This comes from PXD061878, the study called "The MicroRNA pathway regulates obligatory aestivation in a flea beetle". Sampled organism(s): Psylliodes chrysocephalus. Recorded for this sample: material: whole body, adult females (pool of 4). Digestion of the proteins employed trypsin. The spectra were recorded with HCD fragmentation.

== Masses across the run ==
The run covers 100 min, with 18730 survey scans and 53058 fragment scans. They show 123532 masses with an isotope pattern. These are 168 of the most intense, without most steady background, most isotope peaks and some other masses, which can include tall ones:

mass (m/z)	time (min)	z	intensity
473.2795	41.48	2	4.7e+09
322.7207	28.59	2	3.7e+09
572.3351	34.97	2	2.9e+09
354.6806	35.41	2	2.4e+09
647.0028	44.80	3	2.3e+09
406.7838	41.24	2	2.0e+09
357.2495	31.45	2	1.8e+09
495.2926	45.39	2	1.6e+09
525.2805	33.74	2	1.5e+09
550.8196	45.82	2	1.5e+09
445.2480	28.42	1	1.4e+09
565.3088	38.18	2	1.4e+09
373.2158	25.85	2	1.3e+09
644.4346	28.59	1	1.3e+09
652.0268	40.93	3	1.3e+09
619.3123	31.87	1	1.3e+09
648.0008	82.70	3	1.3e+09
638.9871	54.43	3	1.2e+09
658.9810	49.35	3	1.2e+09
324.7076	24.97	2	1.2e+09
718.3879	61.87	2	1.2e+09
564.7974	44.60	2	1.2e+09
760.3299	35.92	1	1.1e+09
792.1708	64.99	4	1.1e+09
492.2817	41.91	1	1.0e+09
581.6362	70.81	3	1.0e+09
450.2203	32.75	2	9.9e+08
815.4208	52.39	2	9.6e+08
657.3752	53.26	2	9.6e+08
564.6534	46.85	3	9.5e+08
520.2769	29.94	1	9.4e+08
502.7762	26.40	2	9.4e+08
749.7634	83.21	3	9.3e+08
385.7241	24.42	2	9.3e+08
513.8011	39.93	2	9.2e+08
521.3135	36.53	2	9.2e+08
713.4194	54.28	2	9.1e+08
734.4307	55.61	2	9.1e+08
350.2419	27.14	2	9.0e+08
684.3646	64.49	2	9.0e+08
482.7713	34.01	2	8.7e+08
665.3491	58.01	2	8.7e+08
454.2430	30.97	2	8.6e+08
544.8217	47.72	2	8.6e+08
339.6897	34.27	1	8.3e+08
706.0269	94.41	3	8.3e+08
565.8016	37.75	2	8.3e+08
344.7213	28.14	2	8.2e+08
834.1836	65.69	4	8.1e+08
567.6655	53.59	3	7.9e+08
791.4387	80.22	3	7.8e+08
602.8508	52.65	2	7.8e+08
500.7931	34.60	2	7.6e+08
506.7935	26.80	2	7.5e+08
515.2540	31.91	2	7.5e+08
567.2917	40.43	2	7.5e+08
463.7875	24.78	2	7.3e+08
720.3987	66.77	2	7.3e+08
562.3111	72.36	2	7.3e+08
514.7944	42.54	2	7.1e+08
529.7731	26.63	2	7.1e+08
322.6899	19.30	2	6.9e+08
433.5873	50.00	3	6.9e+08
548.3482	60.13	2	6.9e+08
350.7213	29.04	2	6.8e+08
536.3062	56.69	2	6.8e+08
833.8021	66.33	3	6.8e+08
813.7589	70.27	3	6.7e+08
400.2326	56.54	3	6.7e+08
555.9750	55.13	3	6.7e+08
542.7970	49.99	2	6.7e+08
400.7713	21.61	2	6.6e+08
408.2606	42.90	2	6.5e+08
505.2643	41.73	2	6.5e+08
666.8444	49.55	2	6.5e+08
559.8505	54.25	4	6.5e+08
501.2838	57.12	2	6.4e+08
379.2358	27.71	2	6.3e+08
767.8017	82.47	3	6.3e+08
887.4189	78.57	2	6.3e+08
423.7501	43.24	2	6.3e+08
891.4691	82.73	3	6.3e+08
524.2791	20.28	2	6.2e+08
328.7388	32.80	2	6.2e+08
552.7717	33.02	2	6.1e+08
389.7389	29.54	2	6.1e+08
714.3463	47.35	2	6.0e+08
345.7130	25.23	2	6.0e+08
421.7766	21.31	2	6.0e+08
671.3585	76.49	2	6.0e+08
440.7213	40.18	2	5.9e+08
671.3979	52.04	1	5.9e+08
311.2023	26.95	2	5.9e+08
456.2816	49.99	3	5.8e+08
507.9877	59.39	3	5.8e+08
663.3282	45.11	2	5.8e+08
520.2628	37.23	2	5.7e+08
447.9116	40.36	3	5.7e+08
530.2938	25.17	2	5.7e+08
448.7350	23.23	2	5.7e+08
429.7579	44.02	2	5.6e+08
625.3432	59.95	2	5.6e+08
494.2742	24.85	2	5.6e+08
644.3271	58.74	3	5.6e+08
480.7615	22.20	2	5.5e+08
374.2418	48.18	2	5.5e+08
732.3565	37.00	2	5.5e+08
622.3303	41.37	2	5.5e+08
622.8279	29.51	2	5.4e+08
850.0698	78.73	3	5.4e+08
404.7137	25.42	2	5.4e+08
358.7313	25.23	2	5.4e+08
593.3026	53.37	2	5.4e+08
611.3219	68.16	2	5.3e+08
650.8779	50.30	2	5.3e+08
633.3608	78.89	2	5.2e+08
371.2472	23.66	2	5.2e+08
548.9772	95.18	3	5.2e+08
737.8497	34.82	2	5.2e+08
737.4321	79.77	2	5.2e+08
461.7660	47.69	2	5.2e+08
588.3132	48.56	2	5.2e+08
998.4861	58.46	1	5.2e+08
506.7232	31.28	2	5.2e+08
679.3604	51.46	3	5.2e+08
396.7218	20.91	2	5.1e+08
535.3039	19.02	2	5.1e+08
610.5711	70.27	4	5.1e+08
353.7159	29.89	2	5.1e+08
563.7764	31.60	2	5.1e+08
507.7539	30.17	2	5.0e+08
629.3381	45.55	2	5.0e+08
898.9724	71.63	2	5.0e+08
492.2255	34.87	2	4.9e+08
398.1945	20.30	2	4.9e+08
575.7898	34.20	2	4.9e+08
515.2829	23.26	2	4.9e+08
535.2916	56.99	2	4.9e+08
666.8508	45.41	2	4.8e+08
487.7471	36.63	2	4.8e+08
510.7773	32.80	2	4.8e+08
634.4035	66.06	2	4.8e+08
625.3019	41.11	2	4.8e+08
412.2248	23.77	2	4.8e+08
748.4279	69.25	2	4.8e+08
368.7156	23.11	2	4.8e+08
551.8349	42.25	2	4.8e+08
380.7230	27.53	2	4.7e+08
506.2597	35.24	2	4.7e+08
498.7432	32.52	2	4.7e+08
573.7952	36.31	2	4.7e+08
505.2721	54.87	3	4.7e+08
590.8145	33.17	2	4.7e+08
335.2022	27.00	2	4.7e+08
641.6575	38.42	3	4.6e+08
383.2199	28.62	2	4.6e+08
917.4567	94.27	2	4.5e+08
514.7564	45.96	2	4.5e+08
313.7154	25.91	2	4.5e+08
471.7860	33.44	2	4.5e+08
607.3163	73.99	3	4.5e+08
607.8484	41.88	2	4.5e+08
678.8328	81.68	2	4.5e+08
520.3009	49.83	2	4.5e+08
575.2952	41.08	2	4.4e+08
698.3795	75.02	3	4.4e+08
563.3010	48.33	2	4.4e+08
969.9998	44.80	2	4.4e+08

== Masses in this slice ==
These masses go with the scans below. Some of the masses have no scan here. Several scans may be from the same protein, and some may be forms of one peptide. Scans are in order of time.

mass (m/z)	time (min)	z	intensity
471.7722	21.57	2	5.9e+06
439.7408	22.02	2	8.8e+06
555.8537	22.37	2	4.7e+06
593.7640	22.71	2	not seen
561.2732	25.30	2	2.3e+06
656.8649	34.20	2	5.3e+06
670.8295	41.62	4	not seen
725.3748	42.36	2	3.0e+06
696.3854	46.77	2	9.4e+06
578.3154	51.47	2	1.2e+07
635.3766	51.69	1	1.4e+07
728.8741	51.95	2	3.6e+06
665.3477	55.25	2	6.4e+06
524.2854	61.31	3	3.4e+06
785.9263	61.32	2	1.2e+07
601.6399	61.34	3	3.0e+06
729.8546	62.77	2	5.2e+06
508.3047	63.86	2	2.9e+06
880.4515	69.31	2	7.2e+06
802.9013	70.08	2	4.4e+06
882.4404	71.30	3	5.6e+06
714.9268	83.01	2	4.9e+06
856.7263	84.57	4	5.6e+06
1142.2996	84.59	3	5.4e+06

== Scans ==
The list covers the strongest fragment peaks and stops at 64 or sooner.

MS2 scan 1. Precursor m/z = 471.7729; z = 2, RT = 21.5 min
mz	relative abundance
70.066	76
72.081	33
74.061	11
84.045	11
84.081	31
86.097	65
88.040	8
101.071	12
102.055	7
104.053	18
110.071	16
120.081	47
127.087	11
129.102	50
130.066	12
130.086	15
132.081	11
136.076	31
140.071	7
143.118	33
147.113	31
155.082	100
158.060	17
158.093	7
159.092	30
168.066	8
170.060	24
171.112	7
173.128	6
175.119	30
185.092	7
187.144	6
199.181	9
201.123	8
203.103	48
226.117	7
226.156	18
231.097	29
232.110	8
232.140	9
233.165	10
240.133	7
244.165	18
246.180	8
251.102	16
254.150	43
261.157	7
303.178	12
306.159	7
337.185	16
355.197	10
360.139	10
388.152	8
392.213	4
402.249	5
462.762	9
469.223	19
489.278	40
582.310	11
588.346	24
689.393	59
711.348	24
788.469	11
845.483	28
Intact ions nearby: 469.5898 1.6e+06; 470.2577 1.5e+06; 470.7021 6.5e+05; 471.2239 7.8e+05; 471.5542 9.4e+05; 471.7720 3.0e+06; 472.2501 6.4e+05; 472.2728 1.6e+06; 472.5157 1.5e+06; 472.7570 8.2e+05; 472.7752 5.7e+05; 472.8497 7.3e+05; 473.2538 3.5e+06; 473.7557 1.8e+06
Fragment matches: 155.082 -> b2, 70.066 -> Imm-P, 689.393 -> y7, 254.150 -> b3, 489.278 -> y5, 72.081 -> Imm-V, 175.119 -> y1, 845.483 -> y9, 588.346 -> y6, 226.156 -> a3, 337.185 -> b4-18, 303.178 -> y3, 127.087 -> a2, 788.469 -> y8, 74.061 -> Imm-T, 355.197 -> b4, 462.762 -> precursor-18(2+), 201.123 -> internal VT, 158.093 -> y1-17, 173.128 -> internal VT-28, 402.249 -> y4
Suggested sequence: PGVTVSVGAR, 0.99
Protein: Uncharacterized protein (PSYICH_LOCUS8387, A0A9P0D1C8)

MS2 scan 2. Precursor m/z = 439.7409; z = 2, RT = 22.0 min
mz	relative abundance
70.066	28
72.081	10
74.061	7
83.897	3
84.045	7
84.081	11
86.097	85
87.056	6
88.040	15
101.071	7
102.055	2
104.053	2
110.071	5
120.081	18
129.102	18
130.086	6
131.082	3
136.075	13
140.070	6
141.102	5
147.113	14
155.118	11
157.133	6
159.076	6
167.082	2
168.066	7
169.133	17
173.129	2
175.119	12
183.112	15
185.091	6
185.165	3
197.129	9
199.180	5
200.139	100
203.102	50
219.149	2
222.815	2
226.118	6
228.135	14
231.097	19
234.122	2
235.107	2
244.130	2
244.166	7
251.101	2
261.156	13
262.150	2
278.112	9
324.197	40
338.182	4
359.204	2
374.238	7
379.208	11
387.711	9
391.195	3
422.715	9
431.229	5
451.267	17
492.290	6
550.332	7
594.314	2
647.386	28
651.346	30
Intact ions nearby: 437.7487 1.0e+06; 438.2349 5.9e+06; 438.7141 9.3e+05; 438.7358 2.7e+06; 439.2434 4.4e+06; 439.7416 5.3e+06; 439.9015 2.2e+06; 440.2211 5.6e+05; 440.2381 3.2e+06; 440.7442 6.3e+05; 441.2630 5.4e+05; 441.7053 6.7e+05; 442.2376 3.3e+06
Fragment matches: 86.097 -> Imm-L/I, 203.102 -> a2, 324.197 -> y5(2+), 647.386 -> y5, 70.066 -> Imm-P, 231.097 -> b2, 169.133 -> internal PV-28, 451.267 -> y3, 136.075 -> Imm-Y, 175.119 -> y1, 72.081 -> Imm-V, 197.129 -> internal PV, 550.332 -> y4, 74.061 -> a1, 84.045 -> Imm-E-18, 338.182 -> y2, 102.055 -> Imm-E
Suggested sequence: TEPVLYR picked at isotope +1, 0.85; alternatively NIGGYLNK, 0.05
The fragments do not clearly separate these candidates.
Protein: Uncharacterized protein (PSYICH_LOCUS8387, A0A9P0D1C8)

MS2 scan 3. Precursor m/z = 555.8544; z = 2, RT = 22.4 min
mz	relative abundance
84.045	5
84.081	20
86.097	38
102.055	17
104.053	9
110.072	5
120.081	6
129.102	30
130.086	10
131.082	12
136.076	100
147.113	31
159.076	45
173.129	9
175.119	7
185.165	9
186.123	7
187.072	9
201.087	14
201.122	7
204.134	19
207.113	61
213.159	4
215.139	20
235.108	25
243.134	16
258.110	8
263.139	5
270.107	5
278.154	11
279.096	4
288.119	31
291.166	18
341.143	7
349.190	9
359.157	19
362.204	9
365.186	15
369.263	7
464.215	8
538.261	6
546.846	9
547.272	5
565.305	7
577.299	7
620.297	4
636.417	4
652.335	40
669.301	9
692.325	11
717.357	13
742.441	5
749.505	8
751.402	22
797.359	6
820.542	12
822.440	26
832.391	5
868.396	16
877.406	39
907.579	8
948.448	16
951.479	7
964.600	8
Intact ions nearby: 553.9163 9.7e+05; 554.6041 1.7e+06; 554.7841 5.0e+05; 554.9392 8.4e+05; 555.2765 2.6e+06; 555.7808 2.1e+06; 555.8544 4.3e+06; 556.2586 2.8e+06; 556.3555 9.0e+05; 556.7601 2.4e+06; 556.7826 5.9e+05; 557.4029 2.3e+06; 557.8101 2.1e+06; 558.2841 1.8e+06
Fragment matches: 86.097 -> Imm-L/I, 147.113 -> y1, 129.102 -> y1-18, 84.081 -> Imm-K-17, 204.134 -> y2, 291.166 -> y3, 820.542 -> b8, 130.086 -> y1-17, 362.204 -> y4, 546.846 -> precursor-18(2+), 185.165 -> a2, 907.579 -> b9, 749.505 -> b7, 964.600 -> b10, 369.263 -> b3, 186.123 -> y2-18, 742.441 -> y8, 213.159 -> b2, 636.417 -> b6
Suggested sequence: IVRPLGIASGK, 0.99
Protein: Uncharacterized protein (PSYICH_LOCUS8387, A0A9P0D1C8)
Likely interfering peptide: TGEAVSSISMK (2+, m/z 555.28): 159.076 -> b2, 278.154 -> y2, 288.119 -> b3, 359.157 -> b4, 365.186 -> y3, 565.305 -> y5, 652.335 -> y6, 751.402 -> y7, 822.440 -> y8, 951.479 -> y9

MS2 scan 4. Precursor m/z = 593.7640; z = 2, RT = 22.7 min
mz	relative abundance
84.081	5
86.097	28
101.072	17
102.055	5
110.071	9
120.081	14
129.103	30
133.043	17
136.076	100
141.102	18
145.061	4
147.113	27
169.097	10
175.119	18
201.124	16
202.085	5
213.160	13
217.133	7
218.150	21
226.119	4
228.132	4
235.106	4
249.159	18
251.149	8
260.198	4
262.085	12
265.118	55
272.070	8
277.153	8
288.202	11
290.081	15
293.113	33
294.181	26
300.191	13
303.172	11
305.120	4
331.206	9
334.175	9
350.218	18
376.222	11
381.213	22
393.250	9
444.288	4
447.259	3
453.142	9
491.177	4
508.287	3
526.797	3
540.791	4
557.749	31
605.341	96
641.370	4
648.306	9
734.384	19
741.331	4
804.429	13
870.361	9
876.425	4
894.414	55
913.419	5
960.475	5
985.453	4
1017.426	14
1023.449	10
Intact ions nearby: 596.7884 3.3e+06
Fragment matches: 136.076 -> Imm-Y, 605.341 -> y5, 894.414 -> y7, 265.118 -> a2, 293.113 -> b2, 86.097 -> Imm-L/I, 734.384 -> y6, 249.159 -> internal YI-28, 175.119 -> y1, 133.043 -> Imm-C(cam), 290.081 -> internal EC[Carbamidomethyl], 262.085 -> internal EC[Carbamidomethyl]-28, 303.172 -> y5(2+), 288.202 -> y2, 1023.449 -> y8, 453.142 -> b3, 334.175 -> internal GYI, 277.153 -> internal YI, 272.070 -> internal EC[Carbamidomethyl]-18, 102.055 -> Imm-E, 508.287 -> y4
Suggested sequence: YEC[Carbamidomethyl]EPGYIR, 0.99
Protein: Uncharacterized protein (PSYICH_LOCUS8387, A0A9P0D1C8)

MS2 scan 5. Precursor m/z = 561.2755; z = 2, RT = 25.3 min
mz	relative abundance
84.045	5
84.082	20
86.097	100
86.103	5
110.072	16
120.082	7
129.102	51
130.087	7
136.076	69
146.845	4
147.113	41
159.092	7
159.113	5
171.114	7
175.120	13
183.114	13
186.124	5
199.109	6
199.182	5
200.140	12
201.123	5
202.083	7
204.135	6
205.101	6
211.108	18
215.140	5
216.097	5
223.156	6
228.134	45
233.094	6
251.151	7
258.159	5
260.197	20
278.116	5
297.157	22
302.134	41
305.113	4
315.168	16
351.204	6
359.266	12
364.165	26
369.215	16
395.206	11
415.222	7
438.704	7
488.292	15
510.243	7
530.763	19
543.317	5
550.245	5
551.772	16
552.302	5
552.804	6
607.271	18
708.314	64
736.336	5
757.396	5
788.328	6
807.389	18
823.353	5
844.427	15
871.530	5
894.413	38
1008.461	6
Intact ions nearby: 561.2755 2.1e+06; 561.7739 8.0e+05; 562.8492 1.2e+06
Fragment matches: 86.097 -> Imm-L/I, 708.314 -> y6, 129.102 -> y1-18, 228.134 -> b2, 147.113 -> y1, 894.413 -> y8, 364.165 -> y3, 297.157 -> b3-18, 84.082 -> Imm-K-17, 607.271 -> y5, 807.389 -> y7, 211.108 -> b2-17, 315.168 -> b3, 183.114 -> internal VT-18, 200.140 -> a2, 130.087 -> y1-17, 159.092 -> Imm-W, 202.083 -> internal NS, 438.704 -> y8-18(2+), 1008.461 -> y9, 204.135 -> y2, 186.124 -> y2-18, 201.123 -> internal VT, 550.245 -> y4
Suggested sequence: LNSVTGWC[Carbamidomethyl]GK, 0.99
Protein: Uncharacterized protein (PSYICH_LOCUS8387, A0A9P0D1C8)

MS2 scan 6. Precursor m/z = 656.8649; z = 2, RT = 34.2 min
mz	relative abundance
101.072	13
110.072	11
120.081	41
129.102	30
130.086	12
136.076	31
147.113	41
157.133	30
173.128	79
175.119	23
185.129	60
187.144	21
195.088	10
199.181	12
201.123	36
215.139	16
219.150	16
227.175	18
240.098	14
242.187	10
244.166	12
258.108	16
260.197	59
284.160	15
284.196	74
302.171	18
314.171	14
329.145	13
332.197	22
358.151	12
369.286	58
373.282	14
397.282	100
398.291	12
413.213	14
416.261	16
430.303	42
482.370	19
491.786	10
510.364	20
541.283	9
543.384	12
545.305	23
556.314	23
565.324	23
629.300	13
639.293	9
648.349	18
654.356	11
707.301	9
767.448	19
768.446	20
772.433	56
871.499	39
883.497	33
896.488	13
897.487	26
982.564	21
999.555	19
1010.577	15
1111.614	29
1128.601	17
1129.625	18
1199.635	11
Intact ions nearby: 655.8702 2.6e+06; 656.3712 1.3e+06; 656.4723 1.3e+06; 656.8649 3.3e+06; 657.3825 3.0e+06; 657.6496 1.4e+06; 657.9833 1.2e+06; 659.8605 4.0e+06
Fragment matches: 185.129 -> b2, 772.433 -> y6, 871.499 -> y7, 157.133 -> a2, 175.119 -> y1, 545.305 -> y4, 999.555 -> y8, 648.349 -> precursor-17(2+), 1128.601 -> y9, 416.261 -> y3, 314.171 -> b3, 329.145 -> internal AEQ, 101.072 -> Imm-Q, 1199.635 -> y10
Suggested sequence: IAEQVNLEIQR, 0.99
Protein: Uncharacterized protein (PSYICH_LOCUS10263, A0A9P0D0I3)
Likely interfering peptide: SITLELIQHEK (2+, m/z 655.87): 147.113 -> y1, 201.123 -> b2, 302.171 -> b3, 413.213 -> y3, 654.356 -> y5, 896.488 -> y7

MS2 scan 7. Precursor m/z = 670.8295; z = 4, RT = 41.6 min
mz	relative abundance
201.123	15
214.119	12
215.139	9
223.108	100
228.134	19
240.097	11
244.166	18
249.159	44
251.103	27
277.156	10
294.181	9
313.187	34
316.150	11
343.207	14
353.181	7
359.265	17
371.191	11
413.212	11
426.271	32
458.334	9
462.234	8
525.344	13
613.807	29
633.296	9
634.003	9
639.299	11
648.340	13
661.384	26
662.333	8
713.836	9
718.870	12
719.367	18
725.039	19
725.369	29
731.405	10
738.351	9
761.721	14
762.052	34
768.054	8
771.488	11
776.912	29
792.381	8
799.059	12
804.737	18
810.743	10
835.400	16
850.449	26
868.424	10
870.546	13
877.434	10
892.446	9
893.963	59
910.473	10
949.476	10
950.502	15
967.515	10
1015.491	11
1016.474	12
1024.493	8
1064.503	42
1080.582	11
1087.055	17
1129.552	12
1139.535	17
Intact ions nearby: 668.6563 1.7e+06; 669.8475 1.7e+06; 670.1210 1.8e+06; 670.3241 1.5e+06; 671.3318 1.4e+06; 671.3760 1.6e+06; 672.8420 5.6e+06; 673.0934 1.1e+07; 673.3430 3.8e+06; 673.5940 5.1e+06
Fragment matches: 223.108 -> a2, 893.963 -> y15(2+), 725.369 -> y19(3+) 13C, 776.912 -> y13(2+), 251.103 -> b2, 850.449 -> y14(2+), 725.039 -> y19(3+), 1139.535 -> b20-17(2+), 1087.055 -> y19(2+), 950.502 -> y16(2+), 810.743 -> y21(3+), 634.003 -> y16(3+)
Suggested sequence: SYEQGSEISFGC[Carbamidomethyl]HRPGYILINPR, 0.85
Protein: Uncharacterized protein (PSYICH_LOCUS8387, A0A9P0D1C8)

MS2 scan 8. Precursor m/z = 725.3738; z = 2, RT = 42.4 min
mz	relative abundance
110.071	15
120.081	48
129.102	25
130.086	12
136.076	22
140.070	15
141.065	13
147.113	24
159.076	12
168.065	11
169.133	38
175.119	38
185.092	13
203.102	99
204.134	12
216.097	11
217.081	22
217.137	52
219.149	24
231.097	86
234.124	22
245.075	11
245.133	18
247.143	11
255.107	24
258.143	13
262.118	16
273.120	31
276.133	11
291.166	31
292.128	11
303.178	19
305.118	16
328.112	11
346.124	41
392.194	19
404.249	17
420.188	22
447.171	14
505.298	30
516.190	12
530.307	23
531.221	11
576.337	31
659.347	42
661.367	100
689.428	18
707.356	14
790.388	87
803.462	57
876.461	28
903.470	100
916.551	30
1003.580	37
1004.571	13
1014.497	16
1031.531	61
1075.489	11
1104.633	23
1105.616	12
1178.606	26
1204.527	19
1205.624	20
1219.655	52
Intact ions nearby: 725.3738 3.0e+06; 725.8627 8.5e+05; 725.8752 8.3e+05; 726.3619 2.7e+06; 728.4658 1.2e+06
Fragment matches: 203.102 -> a2, 231.097 -> b2, 803.462 -> y8, 1219.655 -> y12, 346.124 -> b3, 1003.580 -> y10, 576.337 -> y6, 291.166 -> y3, 916.551 -> y9, 505.298 -> y5, 129.102 -> y1-18, 147.113 -> y1, 1104.633 -> y11, 689.428 -> y7, 404.249 -> y4, 447.171 -> b4, 258.143 -> internal LSG, 204.134 -> y2, 516.190 -> b5-18, 130.086 -> y1-17, 328.112 -> b3-18
Suggested sequence: TEDTSINLATLSGK, 0.99
Protein: Uncharacterized protein (PSYICH_LOCUS8387, A0A9P0D1C8)
Likely interfering peptide: GTNFQLMENIQR (2+, m/z 725.86): 159.076 -> b2, 175.119 -> y1, 273.120 -> b3, 303.178 -> y2, 420.188 -> b4, 530.307 -> y4, 659.347 -> y5, 790.388 -> y6, 903.470 -> y7, 1031.531 -> y8

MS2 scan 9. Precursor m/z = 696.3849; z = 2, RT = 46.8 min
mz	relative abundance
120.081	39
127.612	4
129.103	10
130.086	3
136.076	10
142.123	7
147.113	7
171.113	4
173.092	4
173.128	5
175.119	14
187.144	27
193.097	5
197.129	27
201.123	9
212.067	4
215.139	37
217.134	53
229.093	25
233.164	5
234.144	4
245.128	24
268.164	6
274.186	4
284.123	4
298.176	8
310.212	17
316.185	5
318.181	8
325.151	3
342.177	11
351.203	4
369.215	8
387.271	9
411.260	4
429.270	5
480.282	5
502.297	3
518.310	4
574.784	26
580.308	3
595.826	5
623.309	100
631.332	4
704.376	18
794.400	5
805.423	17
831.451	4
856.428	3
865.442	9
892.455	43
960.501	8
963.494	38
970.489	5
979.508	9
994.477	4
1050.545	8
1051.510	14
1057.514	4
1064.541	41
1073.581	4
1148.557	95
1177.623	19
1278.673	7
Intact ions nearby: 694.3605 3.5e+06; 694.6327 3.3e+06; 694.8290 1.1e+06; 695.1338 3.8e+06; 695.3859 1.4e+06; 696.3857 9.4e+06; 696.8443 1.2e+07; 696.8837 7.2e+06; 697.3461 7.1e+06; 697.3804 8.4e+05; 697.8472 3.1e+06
Fragment matches: 892.455 -> y8, 1064.541 -> y10, 963.494 -> y9, 215.139 -> b2, 197.129 -> b2-18, 187.144 -> a2, 1177.623 -> y11, 704.376 -> y6, 310.212 -> b3-18, 805.423 -> y7, 175.119 -> y1, 387.271 -> y3, 298.176 -> internal TLT-18, 1278.673 -> y12, 429.270 -> b4, 316.185 -> internal TLT, 631.332 -> y12-17(2+), 411.260 -> b4-18, 518.310 -> y4, 274.186 -> y2, 580.308 -> y11-18(2+)
Suggested sequence: ITLTASTGEMLVR, 0.99
Protein: Uncharacterized protein (PSYICH_LOCUS8387, A0A9P0D1C8)
Likely interfering peptide: NNLAGAEELFVSK (2+, m/z 696.36): 147.113 -> y1, 229.093 -> b2, 234.144 -> y2, 342.177 -> b3, 480.282 -> y4, 979.508 -> y9, 1050.545 -> y10

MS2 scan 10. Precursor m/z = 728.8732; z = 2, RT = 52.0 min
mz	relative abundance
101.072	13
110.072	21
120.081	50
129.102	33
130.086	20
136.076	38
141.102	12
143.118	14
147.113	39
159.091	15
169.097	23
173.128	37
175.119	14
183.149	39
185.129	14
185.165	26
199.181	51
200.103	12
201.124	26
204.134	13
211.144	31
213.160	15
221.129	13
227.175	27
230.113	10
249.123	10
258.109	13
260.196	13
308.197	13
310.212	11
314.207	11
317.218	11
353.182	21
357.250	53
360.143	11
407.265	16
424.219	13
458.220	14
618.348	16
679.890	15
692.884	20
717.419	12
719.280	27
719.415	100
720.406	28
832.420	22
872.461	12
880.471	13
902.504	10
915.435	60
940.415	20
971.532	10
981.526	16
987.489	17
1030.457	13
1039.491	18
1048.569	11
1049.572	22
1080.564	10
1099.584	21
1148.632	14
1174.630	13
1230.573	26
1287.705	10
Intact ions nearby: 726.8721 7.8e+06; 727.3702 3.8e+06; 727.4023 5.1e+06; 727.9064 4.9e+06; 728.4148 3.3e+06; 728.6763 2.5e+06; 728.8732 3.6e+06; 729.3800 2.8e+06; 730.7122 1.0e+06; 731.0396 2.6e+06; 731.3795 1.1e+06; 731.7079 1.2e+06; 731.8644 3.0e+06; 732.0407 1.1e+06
Fragment matches: 120.081 -> Imm-F, 147.113 -> y1, 136.076 -> Imm-Y, 129.102 -> y1-18, 130.086 -> y1-17, 618.348 -> y6, 981.526 -> y9, 258.109 -> b2, 204.134 -> y2, 101.072 -> a1, 880.471 -> y8, 717.419 -> y7, 317.218 -> y3, 230.113 -> a2
Suggested sequence: QEAFTYVSVDLGK, 0.90
Protein: Uncharacterized protein (PSYICH_LOCUS8387, A0A9P0D1C8)

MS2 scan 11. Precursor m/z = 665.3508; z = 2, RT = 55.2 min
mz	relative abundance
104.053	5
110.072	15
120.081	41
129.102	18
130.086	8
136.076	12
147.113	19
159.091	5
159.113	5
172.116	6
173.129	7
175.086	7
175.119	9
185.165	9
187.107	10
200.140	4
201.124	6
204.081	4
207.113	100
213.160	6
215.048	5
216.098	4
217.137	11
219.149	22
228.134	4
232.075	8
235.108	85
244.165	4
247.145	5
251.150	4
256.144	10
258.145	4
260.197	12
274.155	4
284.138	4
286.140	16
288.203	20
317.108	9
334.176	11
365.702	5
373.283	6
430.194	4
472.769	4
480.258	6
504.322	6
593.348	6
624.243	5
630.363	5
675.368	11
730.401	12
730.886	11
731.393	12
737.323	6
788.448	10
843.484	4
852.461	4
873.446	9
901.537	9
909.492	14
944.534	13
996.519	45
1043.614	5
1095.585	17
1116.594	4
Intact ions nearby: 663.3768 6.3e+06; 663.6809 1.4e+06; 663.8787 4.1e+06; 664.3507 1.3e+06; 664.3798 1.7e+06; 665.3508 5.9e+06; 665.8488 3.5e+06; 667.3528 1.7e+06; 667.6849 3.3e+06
Fragment matches: 207.113 -> a2, 235.108 -> b2, 996.519 -> y9, 120.081 -> Imm-F, 219.149 -> internal FV-28, 147.113 -> y1, 129.102 -> y1-18, 1095.585 -> y10, 909.492 -> y8, 260.197 -> y2, 334.176 -> b3, 187.107 -> internal VS, 130.086 -> y1-17, 504.322 -> y4, 373.283 -> y3, 247.145 -> internal FV, 159.113 -> internal VS-28, 104.053 -> Imm-M, 852.461 -> y7
Suggested sequence: SFVSGSNFMIIK, 0.99
Protein: Uncharacterized protein (PSYICH_LOCUS8387, A0A9P0D1C8)
Likely interfering peptide: DGLVTLHLAFSR (2+, m/z 664.87): 175.119 -> y1, 286.140 -> b3, 480.258 -> y4, 730.401 -> y6, 843.484 -> y7, 944.534 -> y8

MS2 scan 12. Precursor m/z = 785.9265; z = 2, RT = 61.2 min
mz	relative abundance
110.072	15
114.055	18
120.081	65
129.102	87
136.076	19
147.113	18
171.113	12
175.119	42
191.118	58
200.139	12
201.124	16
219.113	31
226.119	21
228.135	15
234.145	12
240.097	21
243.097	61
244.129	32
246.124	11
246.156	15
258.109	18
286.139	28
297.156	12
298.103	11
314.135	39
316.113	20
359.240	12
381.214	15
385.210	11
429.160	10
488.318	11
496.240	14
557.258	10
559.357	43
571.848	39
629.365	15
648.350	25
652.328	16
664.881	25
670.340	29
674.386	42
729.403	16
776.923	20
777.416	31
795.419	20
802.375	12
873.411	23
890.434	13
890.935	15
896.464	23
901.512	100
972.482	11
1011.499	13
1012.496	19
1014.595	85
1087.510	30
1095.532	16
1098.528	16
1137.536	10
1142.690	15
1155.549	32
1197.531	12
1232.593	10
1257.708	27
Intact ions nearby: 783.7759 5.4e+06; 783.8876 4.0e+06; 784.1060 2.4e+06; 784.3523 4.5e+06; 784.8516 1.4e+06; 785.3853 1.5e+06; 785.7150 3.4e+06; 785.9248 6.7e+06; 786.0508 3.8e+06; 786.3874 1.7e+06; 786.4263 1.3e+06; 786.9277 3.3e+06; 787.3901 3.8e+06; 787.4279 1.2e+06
Fragment matches: 901.512 -> y8, 1014.595 -> y9, 243.097 -> b2, 559.357 -> y5, 674.386 -> y6, 175.119 -> y1, 314.135 -> b3, 571.848 -> y10(2+), 244.129 -> internal DK, 777.416 -> precursor-17(2+), 670.340 -> b6, 286.139 -> a3, 1257.708 -> y11, 664.881 -> y12(2+), 776.923 -> precursor-18(2+), 316.113 -> internal EAD, 1012.496 -> b9, 114.055 -> b1, 652.328 -> b6-18, 729.403 -> y13(2+), 201.124 -> internal SI, 228.135 -> internal LN, 246.156 -> y2, 1142.690 -> y10, 629.365 -> y11(2+), 200.139 -> internal LN-28, 359.240 -> y3, 298.103 -> internal EAD-18, 429.160 -> b4, 557.258 -> b5
Suggested sequence: [Acetyl]-AEADKLNIDSIIAR, 0.99
Protein: Serine/threonine-protein phosphatase (PSYICH_LOCUS12124, A0A9P0CYR0)

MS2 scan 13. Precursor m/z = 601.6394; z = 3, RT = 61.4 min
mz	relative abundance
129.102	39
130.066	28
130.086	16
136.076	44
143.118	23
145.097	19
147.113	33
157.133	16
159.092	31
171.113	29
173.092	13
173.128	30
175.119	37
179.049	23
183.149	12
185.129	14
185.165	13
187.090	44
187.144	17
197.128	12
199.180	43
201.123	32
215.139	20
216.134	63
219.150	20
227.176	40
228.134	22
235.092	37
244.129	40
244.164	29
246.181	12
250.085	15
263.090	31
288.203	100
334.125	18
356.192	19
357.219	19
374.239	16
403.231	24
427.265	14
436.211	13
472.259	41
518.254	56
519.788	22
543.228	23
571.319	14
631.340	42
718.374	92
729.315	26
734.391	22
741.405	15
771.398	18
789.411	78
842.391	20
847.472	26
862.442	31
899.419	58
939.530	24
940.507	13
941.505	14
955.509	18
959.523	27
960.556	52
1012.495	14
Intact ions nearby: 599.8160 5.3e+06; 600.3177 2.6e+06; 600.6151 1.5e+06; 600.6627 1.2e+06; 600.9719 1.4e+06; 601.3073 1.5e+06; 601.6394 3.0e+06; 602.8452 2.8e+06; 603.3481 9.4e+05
Fragment matches: 288.203 -> y2, 718.374 -> y6, 789.411 -> y7, 899.419 -> b8, 518.254 -> y4, 136.076 -> Imm-Y, 631.340 -> y5, 175.119 -> y1, 159.092 -> Imm-W, 959.523 -> y9, 729.315 -> b6, 403.231 -> y3, 543.228 -> b5, 842.391 -> b7, 771.398 -> y7-18, 941.505 -> y9-18, 1012.495 -> b9
Suggested sequence: GANHYWLGLASLDDLR picked at isotope +2, 0.99
Protein: Uncharacterized protein (PSYICH_LOCUS8387, A0A9P0D1C8)

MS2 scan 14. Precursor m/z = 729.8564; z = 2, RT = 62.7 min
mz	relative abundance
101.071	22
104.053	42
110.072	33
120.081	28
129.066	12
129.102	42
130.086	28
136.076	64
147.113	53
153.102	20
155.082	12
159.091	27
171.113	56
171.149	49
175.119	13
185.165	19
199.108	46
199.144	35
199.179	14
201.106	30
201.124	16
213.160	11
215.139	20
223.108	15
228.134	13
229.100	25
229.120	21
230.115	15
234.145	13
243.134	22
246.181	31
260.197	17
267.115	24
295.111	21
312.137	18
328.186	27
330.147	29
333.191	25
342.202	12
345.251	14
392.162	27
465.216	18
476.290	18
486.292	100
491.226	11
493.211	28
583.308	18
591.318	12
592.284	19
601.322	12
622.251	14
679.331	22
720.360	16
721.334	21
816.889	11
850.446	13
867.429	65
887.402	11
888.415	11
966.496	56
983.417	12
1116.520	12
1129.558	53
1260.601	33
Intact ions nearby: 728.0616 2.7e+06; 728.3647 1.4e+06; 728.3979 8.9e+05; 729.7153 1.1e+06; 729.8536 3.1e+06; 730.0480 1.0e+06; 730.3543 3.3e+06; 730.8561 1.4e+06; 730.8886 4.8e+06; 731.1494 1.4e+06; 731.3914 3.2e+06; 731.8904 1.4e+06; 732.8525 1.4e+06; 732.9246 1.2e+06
Fragment matches: 867.429 -> y7, 136.076 -> Imm-Y, 966.496 -> y8, 171.113 -> a2, 147.113 -> y1, 1129.558 -> y9, 171.149 -> internal VV-28, 199.108 -> b2, 129.102 -> y1-18, 104.053 -> Imm-M, 199.144 -> internal VV, 1260.601 -> y10, 246.181 -> y2, 201.106 -> internal PM-28, 330.147 -> b3, 130.086 -> y1-17, 493.211 -> b4, 120.081 -> Imm-F, 392.162 -> internal PMY, 229.100 -> internal PM, 267.115 -> internal MY-28, 679.331 -> y11(2+), 721.334 -> precursor-17(2+), 295.111 -> internal MY, 592.284 -> b5, 465.216 -> a4, 476.290 -> y4, 312.137 -> b3-18, 720.360 -> y6, 345.251 -> y3, 983.417 -> b8, 591.318 -> y5
Suggested sequence: TPMYVFEDMVVK, 0.99
Protein: Uncharacterized protein (PSYICH_LOCUS8387, A0A9P0D1C8)

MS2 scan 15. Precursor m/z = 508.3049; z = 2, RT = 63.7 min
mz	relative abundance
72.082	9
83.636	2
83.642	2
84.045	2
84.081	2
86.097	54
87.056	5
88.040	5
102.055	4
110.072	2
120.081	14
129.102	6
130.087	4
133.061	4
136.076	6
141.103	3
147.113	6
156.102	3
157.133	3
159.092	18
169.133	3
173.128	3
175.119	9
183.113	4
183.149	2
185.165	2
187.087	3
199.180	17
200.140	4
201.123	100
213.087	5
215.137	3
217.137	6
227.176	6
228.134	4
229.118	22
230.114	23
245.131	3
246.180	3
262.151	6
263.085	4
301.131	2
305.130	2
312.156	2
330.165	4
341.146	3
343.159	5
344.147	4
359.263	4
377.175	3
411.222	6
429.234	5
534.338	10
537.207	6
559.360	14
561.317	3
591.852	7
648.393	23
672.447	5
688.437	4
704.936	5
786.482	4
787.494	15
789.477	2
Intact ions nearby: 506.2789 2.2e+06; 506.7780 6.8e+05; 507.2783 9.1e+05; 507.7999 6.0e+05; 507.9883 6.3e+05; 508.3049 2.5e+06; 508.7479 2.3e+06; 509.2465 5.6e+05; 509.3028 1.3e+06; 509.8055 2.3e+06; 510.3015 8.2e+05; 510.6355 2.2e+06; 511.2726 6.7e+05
Fragment matches: 201.123 -> a2, 86.097 -> Imm-L/I, 229.118 -> b2, 199.180 -> internal LL-28, 559.360 -> y5, 175.119 -> y1, 227.176 -> internal LL, 343.159 -> b3, 88.040 -> a1, 672.447 -> y6, 87.056 -> Imm-N, 200.140 -> internal LN-28, 786.482 -> y7, 228.134 -> internal LN, 215.137 -> internal TL
Suggested sequence: DLNIGTLLR picked at isotope +1, 0.30; alternatively VTEVVEIVK, 0.30
The fragments do not clearly separate these candidates.
Protein: Uncharacterized protein (PSYICH_LOCUS10263, A0A9P0D0I3), if the peptide is right

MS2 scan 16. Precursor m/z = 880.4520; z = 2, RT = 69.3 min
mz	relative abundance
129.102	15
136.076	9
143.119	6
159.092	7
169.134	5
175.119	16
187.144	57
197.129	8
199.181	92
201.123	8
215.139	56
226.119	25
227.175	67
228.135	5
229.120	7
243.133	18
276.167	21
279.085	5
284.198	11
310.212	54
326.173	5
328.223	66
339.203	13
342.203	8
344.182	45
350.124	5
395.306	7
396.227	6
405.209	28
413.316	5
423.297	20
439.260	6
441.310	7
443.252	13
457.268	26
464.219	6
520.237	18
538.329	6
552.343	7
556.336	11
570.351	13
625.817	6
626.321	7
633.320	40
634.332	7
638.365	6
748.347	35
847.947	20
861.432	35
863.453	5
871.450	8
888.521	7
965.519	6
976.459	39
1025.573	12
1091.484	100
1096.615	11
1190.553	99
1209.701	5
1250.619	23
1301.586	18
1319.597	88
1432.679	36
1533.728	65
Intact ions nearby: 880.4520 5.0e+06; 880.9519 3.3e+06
Fragment matches: 1091.484 -> y9, 1190.553 -> y10, 199.181 -> a2, 1319.597 -> y11, 227.175 -> b2, 328.223 -> b3, 1533.728 -> y13, 187.144 -> internal IT-28, 215.139 -> internal IT, 310.212 -> b3-18, 344.182 -> internal TLE, 633.320 -> y5, 976.459 -> y8, 1432.679 -> y12, 861.432 -> y7, 748.347 -> y6, 405.209 -> y3, 457.268 -> internal ITLE, 276.167 -> y2, 423.297 -> b4-18, 520.237 -> y4, 243.133 -> internal LE, 1301.586 -> y11-18, 175.119 -> y1, 570.351 -> b5, 443.252 -> internal TLEV, 871.450 -> precursor-18(2+), 201.123 -> internal EV-28, 197.129 -> internal IT-18, 342.203 -> internal LEV, 441.310 -> b4, 552.343 -> b5-18, 229.120 -> internal EV, 326.173 -> internal TLE-18
Suggested sequence: IITLEVDDLDLDETR, 0.99
Protein: Uncharacterized protein (PSYICH_LOCUS8387, A0A9P0D1C8)

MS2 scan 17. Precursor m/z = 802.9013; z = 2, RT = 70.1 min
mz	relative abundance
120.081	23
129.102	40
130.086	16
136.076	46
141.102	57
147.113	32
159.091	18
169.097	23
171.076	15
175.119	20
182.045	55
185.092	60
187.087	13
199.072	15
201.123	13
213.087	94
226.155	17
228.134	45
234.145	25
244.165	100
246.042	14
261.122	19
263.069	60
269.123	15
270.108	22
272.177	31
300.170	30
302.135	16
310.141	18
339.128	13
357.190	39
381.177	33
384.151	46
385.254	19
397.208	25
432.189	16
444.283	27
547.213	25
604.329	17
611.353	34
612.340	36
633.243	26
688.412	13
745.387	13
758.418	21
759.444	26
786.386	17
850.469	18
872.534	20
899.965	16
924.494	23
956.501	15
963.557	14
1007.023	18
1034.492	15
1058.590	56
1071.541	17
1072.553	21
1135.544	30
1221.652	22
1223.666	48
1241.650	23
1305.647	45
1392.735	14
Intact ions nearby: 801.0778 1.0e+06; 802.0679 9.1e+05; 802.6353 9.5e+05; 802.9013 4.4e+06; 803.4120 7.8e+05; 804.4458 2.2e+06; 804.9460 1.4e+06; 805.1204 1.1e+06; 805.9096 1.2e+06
Fragment matches: 244.165 -> y2, 213.087 -> b2, 185.092 -> a2, 1058.590 -> y10, 384.151 -> b4, 136.076 -> Imm-Y, 129.102 -> y1-18, 147.113 -> y1, 444.283 -> y4, 759.444 -> y7, 547.213 -> b5, 1221.652 -> y11, 270.108 -> b3, 872.534 -> y8, 226.155 -> y2-18, 432.189 -> internal PGNY, 130.086 -> y1-17, 269.123 -> internal PGN, 1392.735 -> y13, 745.387 -> y14(2+), 688.412 -> y6
Suggested sequence: DPGNYGELAMISLPK, 0.99
Protein: Uncharacterized protein (PSYICH_LOCUS8387, A0A9P0D1C8)

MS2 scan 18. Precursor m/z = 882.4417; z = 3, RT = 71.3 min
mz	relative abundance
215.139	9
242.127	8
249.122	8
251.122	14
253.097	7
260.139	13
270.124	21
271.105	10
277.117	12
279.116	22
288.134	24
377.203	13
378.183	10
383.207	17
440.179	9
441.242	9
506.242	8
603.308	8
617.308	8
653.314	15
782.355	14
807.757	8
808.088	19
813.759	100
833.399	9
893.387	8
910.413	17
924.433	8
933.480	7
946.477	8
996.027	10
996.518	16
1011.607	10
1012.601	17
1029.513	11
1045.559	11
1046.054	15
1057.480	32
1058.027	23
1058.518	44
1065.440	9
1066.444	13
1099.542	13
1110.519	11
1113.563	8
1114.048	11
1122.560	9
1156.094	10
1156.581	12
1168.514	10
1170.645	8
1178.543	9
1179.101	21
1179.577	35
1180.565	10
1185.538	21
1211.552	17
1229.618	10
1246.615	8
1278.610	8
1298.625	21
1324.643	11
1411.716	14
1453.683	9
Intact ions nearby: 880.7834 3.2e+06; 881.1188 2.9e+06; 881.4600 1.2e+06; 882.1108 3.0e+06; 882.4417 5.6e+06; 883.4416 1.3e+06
Fragment matches: 1057.480 -> y8, 288.134 -> b2, 1058.027 -> y18(2+), 1185.538 -> y9, 1179.101 -> y20(2+), 1298.625 -> y10, 270.124 -> b2-18, 910.413 -> y7, 383.207 -> b3-18, 996.518 -> b17(2+), 653.314 -> y5, 1411.716 -> y11, 782.355 -> y6, 260.139 -> a2, 377.203 -> y3, 1029.513 -> y17(2+), 1114.048 -> y19-17(2+), 1168.514 -> y9-17, 1229.618 -> y21(2+), 1122.560 -> y19(2+), 506.242 -> y4, 1113.563 -> y19-18(2+), 617.308 -> b11(2+), 893.387 -> y7-17
Suggested sequence: WTLEGPQGHNILLQFQEFETEK picked at isotope +1, 0.99
Protein: Uncharacterized protein (PSYICH_LOCUS8387, A0A9P0D1C8)

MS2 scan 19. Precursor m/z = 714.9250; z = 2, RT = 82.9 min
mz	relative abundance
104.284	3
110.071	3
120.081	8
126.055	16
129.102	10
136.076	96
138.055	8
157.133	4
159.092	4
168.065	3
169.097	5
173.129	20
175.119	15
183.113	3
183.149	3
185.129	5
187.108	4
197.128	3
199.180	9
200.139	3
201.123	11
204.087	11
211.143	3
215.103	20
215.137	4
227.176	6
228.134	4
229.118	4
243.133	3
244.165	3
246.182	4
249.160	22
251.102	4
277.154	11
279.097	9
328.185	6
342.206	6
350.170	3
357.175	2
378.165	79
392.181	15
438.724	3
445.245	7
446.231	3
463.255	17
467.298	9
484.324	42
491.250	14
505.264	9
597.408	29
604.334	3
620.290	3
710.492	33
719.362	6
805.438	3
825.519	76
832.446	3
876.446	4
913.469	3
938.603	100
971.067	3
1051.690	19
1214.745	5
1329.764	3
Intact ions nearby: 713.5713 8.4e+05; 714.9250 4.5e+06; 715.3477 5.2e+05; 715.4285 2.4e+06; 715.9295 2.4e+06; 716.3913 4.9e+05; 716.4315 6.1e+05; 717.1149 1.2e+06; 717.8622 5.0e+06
Fragment matches: 938.603 -> y8, 136.076 -> Imm-Y, 378.165 -> b3, 825.519 -> y7, 484.324 -> y4, 710.492 -> y6, 597.408 -> y5, 249.160 -> internal YI-28, 215.103 -> b2, 1051.690 -> y9, 463.255 -> a4, 175.119 -> y1, 392.181 -> internal DYI, 491.250 -> b4, 277.154 -> internal YI, 201.123 -> internal LD-28, 279.097 -> internal DY, 467.298 -> y4-17, 199.180 -> internal IL-28, 505.264 -> internal DYIL, 227.176 -> internal IL, 719.362 -> b6, 1214.745 -> y10, 187.108 -> a2, 251.102 -> internal DY-28, 229.118 -> internal LD, 350.170 -> a3, 183.149 -> internal IP-28, 604.334 -> b5, 211.143 -> internal IP, 832.446 -> b7
Suggested sequence: VDYILDIIPIVR, 0.99
Protein: Uncharacterized protein (PSYICH_LOCUS8387, A0A9P0D1C8)

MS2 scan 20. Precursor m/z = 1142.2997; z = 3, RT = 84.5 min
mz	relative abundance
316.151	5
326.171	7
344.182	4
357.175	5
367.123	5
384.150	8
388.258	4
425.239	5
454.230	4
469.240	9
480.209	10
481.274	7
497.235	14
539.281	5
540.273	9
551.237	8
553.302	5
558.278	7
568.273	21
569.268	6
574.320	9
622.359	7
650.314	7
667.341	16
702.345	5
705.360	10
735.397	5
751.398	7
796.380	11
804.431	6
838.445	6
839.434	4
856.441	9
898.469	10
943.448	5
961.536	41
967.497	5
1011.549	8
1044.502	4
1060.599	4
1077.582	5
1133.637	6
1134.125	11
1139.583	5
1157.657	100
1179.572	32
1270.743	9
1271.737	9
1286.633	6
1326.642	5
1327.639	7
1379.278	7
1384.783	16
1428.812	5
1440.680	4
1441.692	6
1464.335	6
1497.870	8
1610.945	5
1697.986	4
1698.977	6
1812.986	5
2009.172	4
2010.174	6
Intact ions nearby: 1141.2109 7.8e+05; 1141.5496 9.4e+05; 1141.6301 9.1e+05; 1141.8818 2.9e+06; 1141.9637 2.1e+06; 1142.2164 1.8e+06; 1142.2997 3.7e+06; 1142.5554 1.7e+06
Fragment matches: 1157.657 -> y10, 961.536 -> y8, 568.273 -> b6, 667.341 -> b7, 1384.783 -> y12, 497.235 -> b5, 796.380 -> b8, 898.469 -> b17-17(2+), 480.209 -> b5-17, 1271.737 -> y11 13C, 1270.743 -> y11, 469.240 -> a5, 1497.870 -> y13, 1011.549 -> b19-17(2+), 384.150 -> b4, 751.398 -> y6, 622.359 -> y5, 650.314 -> b7-17, 326.171 -> internal TIE-18, 481.274 -> y8(2+), 1286.633 -> b12, 2010.174 -> y18 13C, 1698.977 -> y15 13C, 943.448 -> b9, 539.281 -> internal PIEAQ, 702.345 -> internal PIEAQY, 1139.583 -> b11-18, 357.175 -> internal DGLA, 1610.945 -> y14, 367.123 -> b4-17, 553.302 -> internal PDGLAV, 1697.986 -> y15, 454.230 -> internal PDGLA, 1060.599 -> y9, 2009.172 -> y18, 344.182 -> internal TIE, 1044.502 -> b10
Suggested sequence: NPDGLAVEFTIEKPTLSILNLPVPIEAQYIK picked at isotope +2, 0.99
Protein: Uncharacterized protein (PSYICH_LOCUS8387, A0A9P0D1C8)

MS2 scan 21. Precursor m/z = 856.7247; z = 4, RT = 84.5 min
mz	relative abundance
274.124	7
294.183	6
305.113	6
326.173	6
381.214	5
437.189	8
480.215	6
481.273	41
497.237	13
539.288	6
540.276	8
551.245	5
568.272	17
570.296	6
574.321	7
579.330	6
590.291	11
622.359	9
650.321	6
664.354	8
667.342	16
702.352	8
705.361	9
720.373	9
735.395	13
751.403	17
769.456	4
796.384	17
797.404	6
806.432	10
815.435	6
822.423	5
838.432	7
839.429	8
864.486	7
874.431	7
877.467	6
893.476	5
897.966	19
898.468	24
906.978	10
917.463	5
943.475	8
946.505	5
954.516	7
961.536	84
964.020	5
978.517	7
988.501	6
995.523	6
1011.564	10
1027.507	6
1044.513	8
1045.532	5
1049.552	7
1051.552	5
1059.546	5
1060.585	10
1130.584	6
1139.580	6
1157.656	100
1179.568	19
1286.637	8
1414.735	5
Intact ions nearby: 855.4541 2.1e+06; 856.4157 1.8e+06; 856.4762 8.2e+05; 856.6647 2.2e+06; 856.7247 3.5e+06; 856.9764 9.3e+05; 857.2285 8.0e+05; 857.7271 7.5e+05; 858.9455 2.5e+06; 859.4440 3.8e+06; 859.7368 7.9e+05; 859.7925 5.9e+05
Fragment matches: 1157.656 -> y10, 961.536 -> y8, 481.273 -> y8(2+), 898.468 -> b17-17(2+), 897.966 -> b17-18(2+), 568.272 -> b6, 751.403 -> y6, 796.384 -> b8, 667.342 -> b7, 497.237 -> b5, 906.978 -> b17(2+), 622.359 -> y5, 702.352 -> internal PIEAQY, 1286.637 -> b12, 1044.513 -> b10, 540.276 -> a6, 954.516 -> b18-18(2+), 864.486 -> y7, 1139.580 -> b11-18, 480.215 -> b5-17, 579.330 -> y10(2+), 294.183 -> internal PVP, 539.288 -> internal PIEAQ, 650.321 -> b7-17, 551.245 -> b6-17, 1414.735 -> b13
Suggested sequence: NPDGLAVEFTIEKPTLSILNLPVPIEAQYIK picked at isotope +1, 0.70; alternatively NPDGLAVEFTIEKPTLSILN[Deamidated]LPVPIEAQYIK, 0.20
Deamidation and a 13C precursor both add about 1 Da.
Protein: Uncharacterized protein (PSYICH_LOCUS8387, A0A9P0D1C8)

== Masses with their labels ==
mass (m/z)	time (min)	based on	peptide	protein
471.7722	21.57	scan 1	PGVTVSVGAR	Uncharacterized protein (A0A9P0D1C8)
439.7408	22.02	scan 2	TEPVLYR picked at isotope +1	Uncharacterized protein (A0A9P0D1C8)
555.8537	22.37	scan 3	IVRPLGIASGK	Uncharacterized protein (A0A9P0D1C8)
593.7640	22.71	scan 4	YEC[Carbamidomethyl]EPGYIR	Uncharacterized protein (A0A9P0D1C8)
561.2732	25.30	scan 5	LNSVTGWC[Carbamidomethyl]GK	Uncharacterized protein (A0A9P0D1C8)
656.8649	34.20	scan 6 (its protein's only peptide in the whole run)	IAEQVNLEIQR	Uncharacterized protein (A0A9P0D0I3) (rests on one peptide)
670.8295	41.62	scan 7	SYEQGSEISFGC[Carbamidomethyl]HRPGYILINPR	Uncharacterized protein (A0A9P0D1C8)
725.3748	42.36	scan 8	TEDTSINLATLSGK	Uncharacterized protein (A0A9P0D1C8)
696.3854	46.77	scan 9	ITLTASTGEMLVR	Uncharacterized protein (A0A9P0D1C8)
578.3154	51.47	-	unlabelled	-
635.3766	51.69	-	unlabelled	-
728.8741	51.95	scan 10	QEAFTYVSVDLGK	Uncharacterized protein (A0A9P0D1C8)
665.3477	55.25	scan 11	SFVSGSNFMIIK	Uncharacterized protein (A0A9P0D1C8)
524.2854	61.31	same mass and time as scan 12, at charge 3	[Acetyl]-AEADKLNIDSIIAR	Serine/threonine-protein phosphatase (A0A9P0CYR0)
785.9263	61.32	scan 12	[Acetyl]-AEADKLNIDSIIAR	Serine/threonine-protein phosphatase (A0A9P0CYR0)
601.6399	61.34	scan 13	GANHYWLGLASLDDLR picked at isotope +2	Uncharacterized protein (A0A9P0D1C8)
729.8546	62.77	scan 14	TPMYVFEDMVVK	Uncharacterized protein (A0A9P0D1C8)
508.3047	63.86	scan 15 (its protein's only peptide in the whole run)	DLNIGTLLR picked at isotope +1 (only a guess)	Uncharacterized protein (A0A9P0D0I3), if the peptide is right (rests on one peptide)
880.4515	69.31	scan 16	IITLEVDDLDLDETR	Uncharacterized protein (A0A9P0D1C8)
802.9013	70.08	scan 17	DPGNYGELAMISLPK	Uncharacterized protein (A0A9P0D1C8)
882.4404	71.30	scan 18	WTLEGPQGHNILLQFQEFETEK picked at isotope +1	Uncharacterized protein (A0A9P0D1C8)
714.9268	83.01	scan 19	VDYILDIIPIVR	Uncharacterized protein (A0A9P0D1C8)
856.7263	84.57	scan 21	NPDGLAVEFTIEKPTLSILNLPVPIEAQYIK picked at isotope +1 (uncertain)	Uncharacterized protein (A0A9P0D1C8)
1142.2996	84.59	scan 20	NPDGLAVEFTIEKPTLSILNLPVPIEAQYIK picked at isotope +2	Uncharacterized protein (A0A9P0D1C8)

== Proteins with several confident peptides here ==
- Scans 1, 2, 3, 4, 5, 7, 8, 9, 10, 11, 13, 14, 16, 17, 18, 19, 20 and 21: 17 peptides of Uncharacterized protein (PSYICH_LOCUS8387, A0A9P0D1C8). These scans cover residues 93-108, 235-256, 269-282, 289-300, 362-376, 517-529, 699-707, 925-955, 1263-1285, 1297-1307, 1329-1351, 1400-1414, 1514-1525, 1770-1781, 2745-2751 and 3173-3182 of its 3584 residues.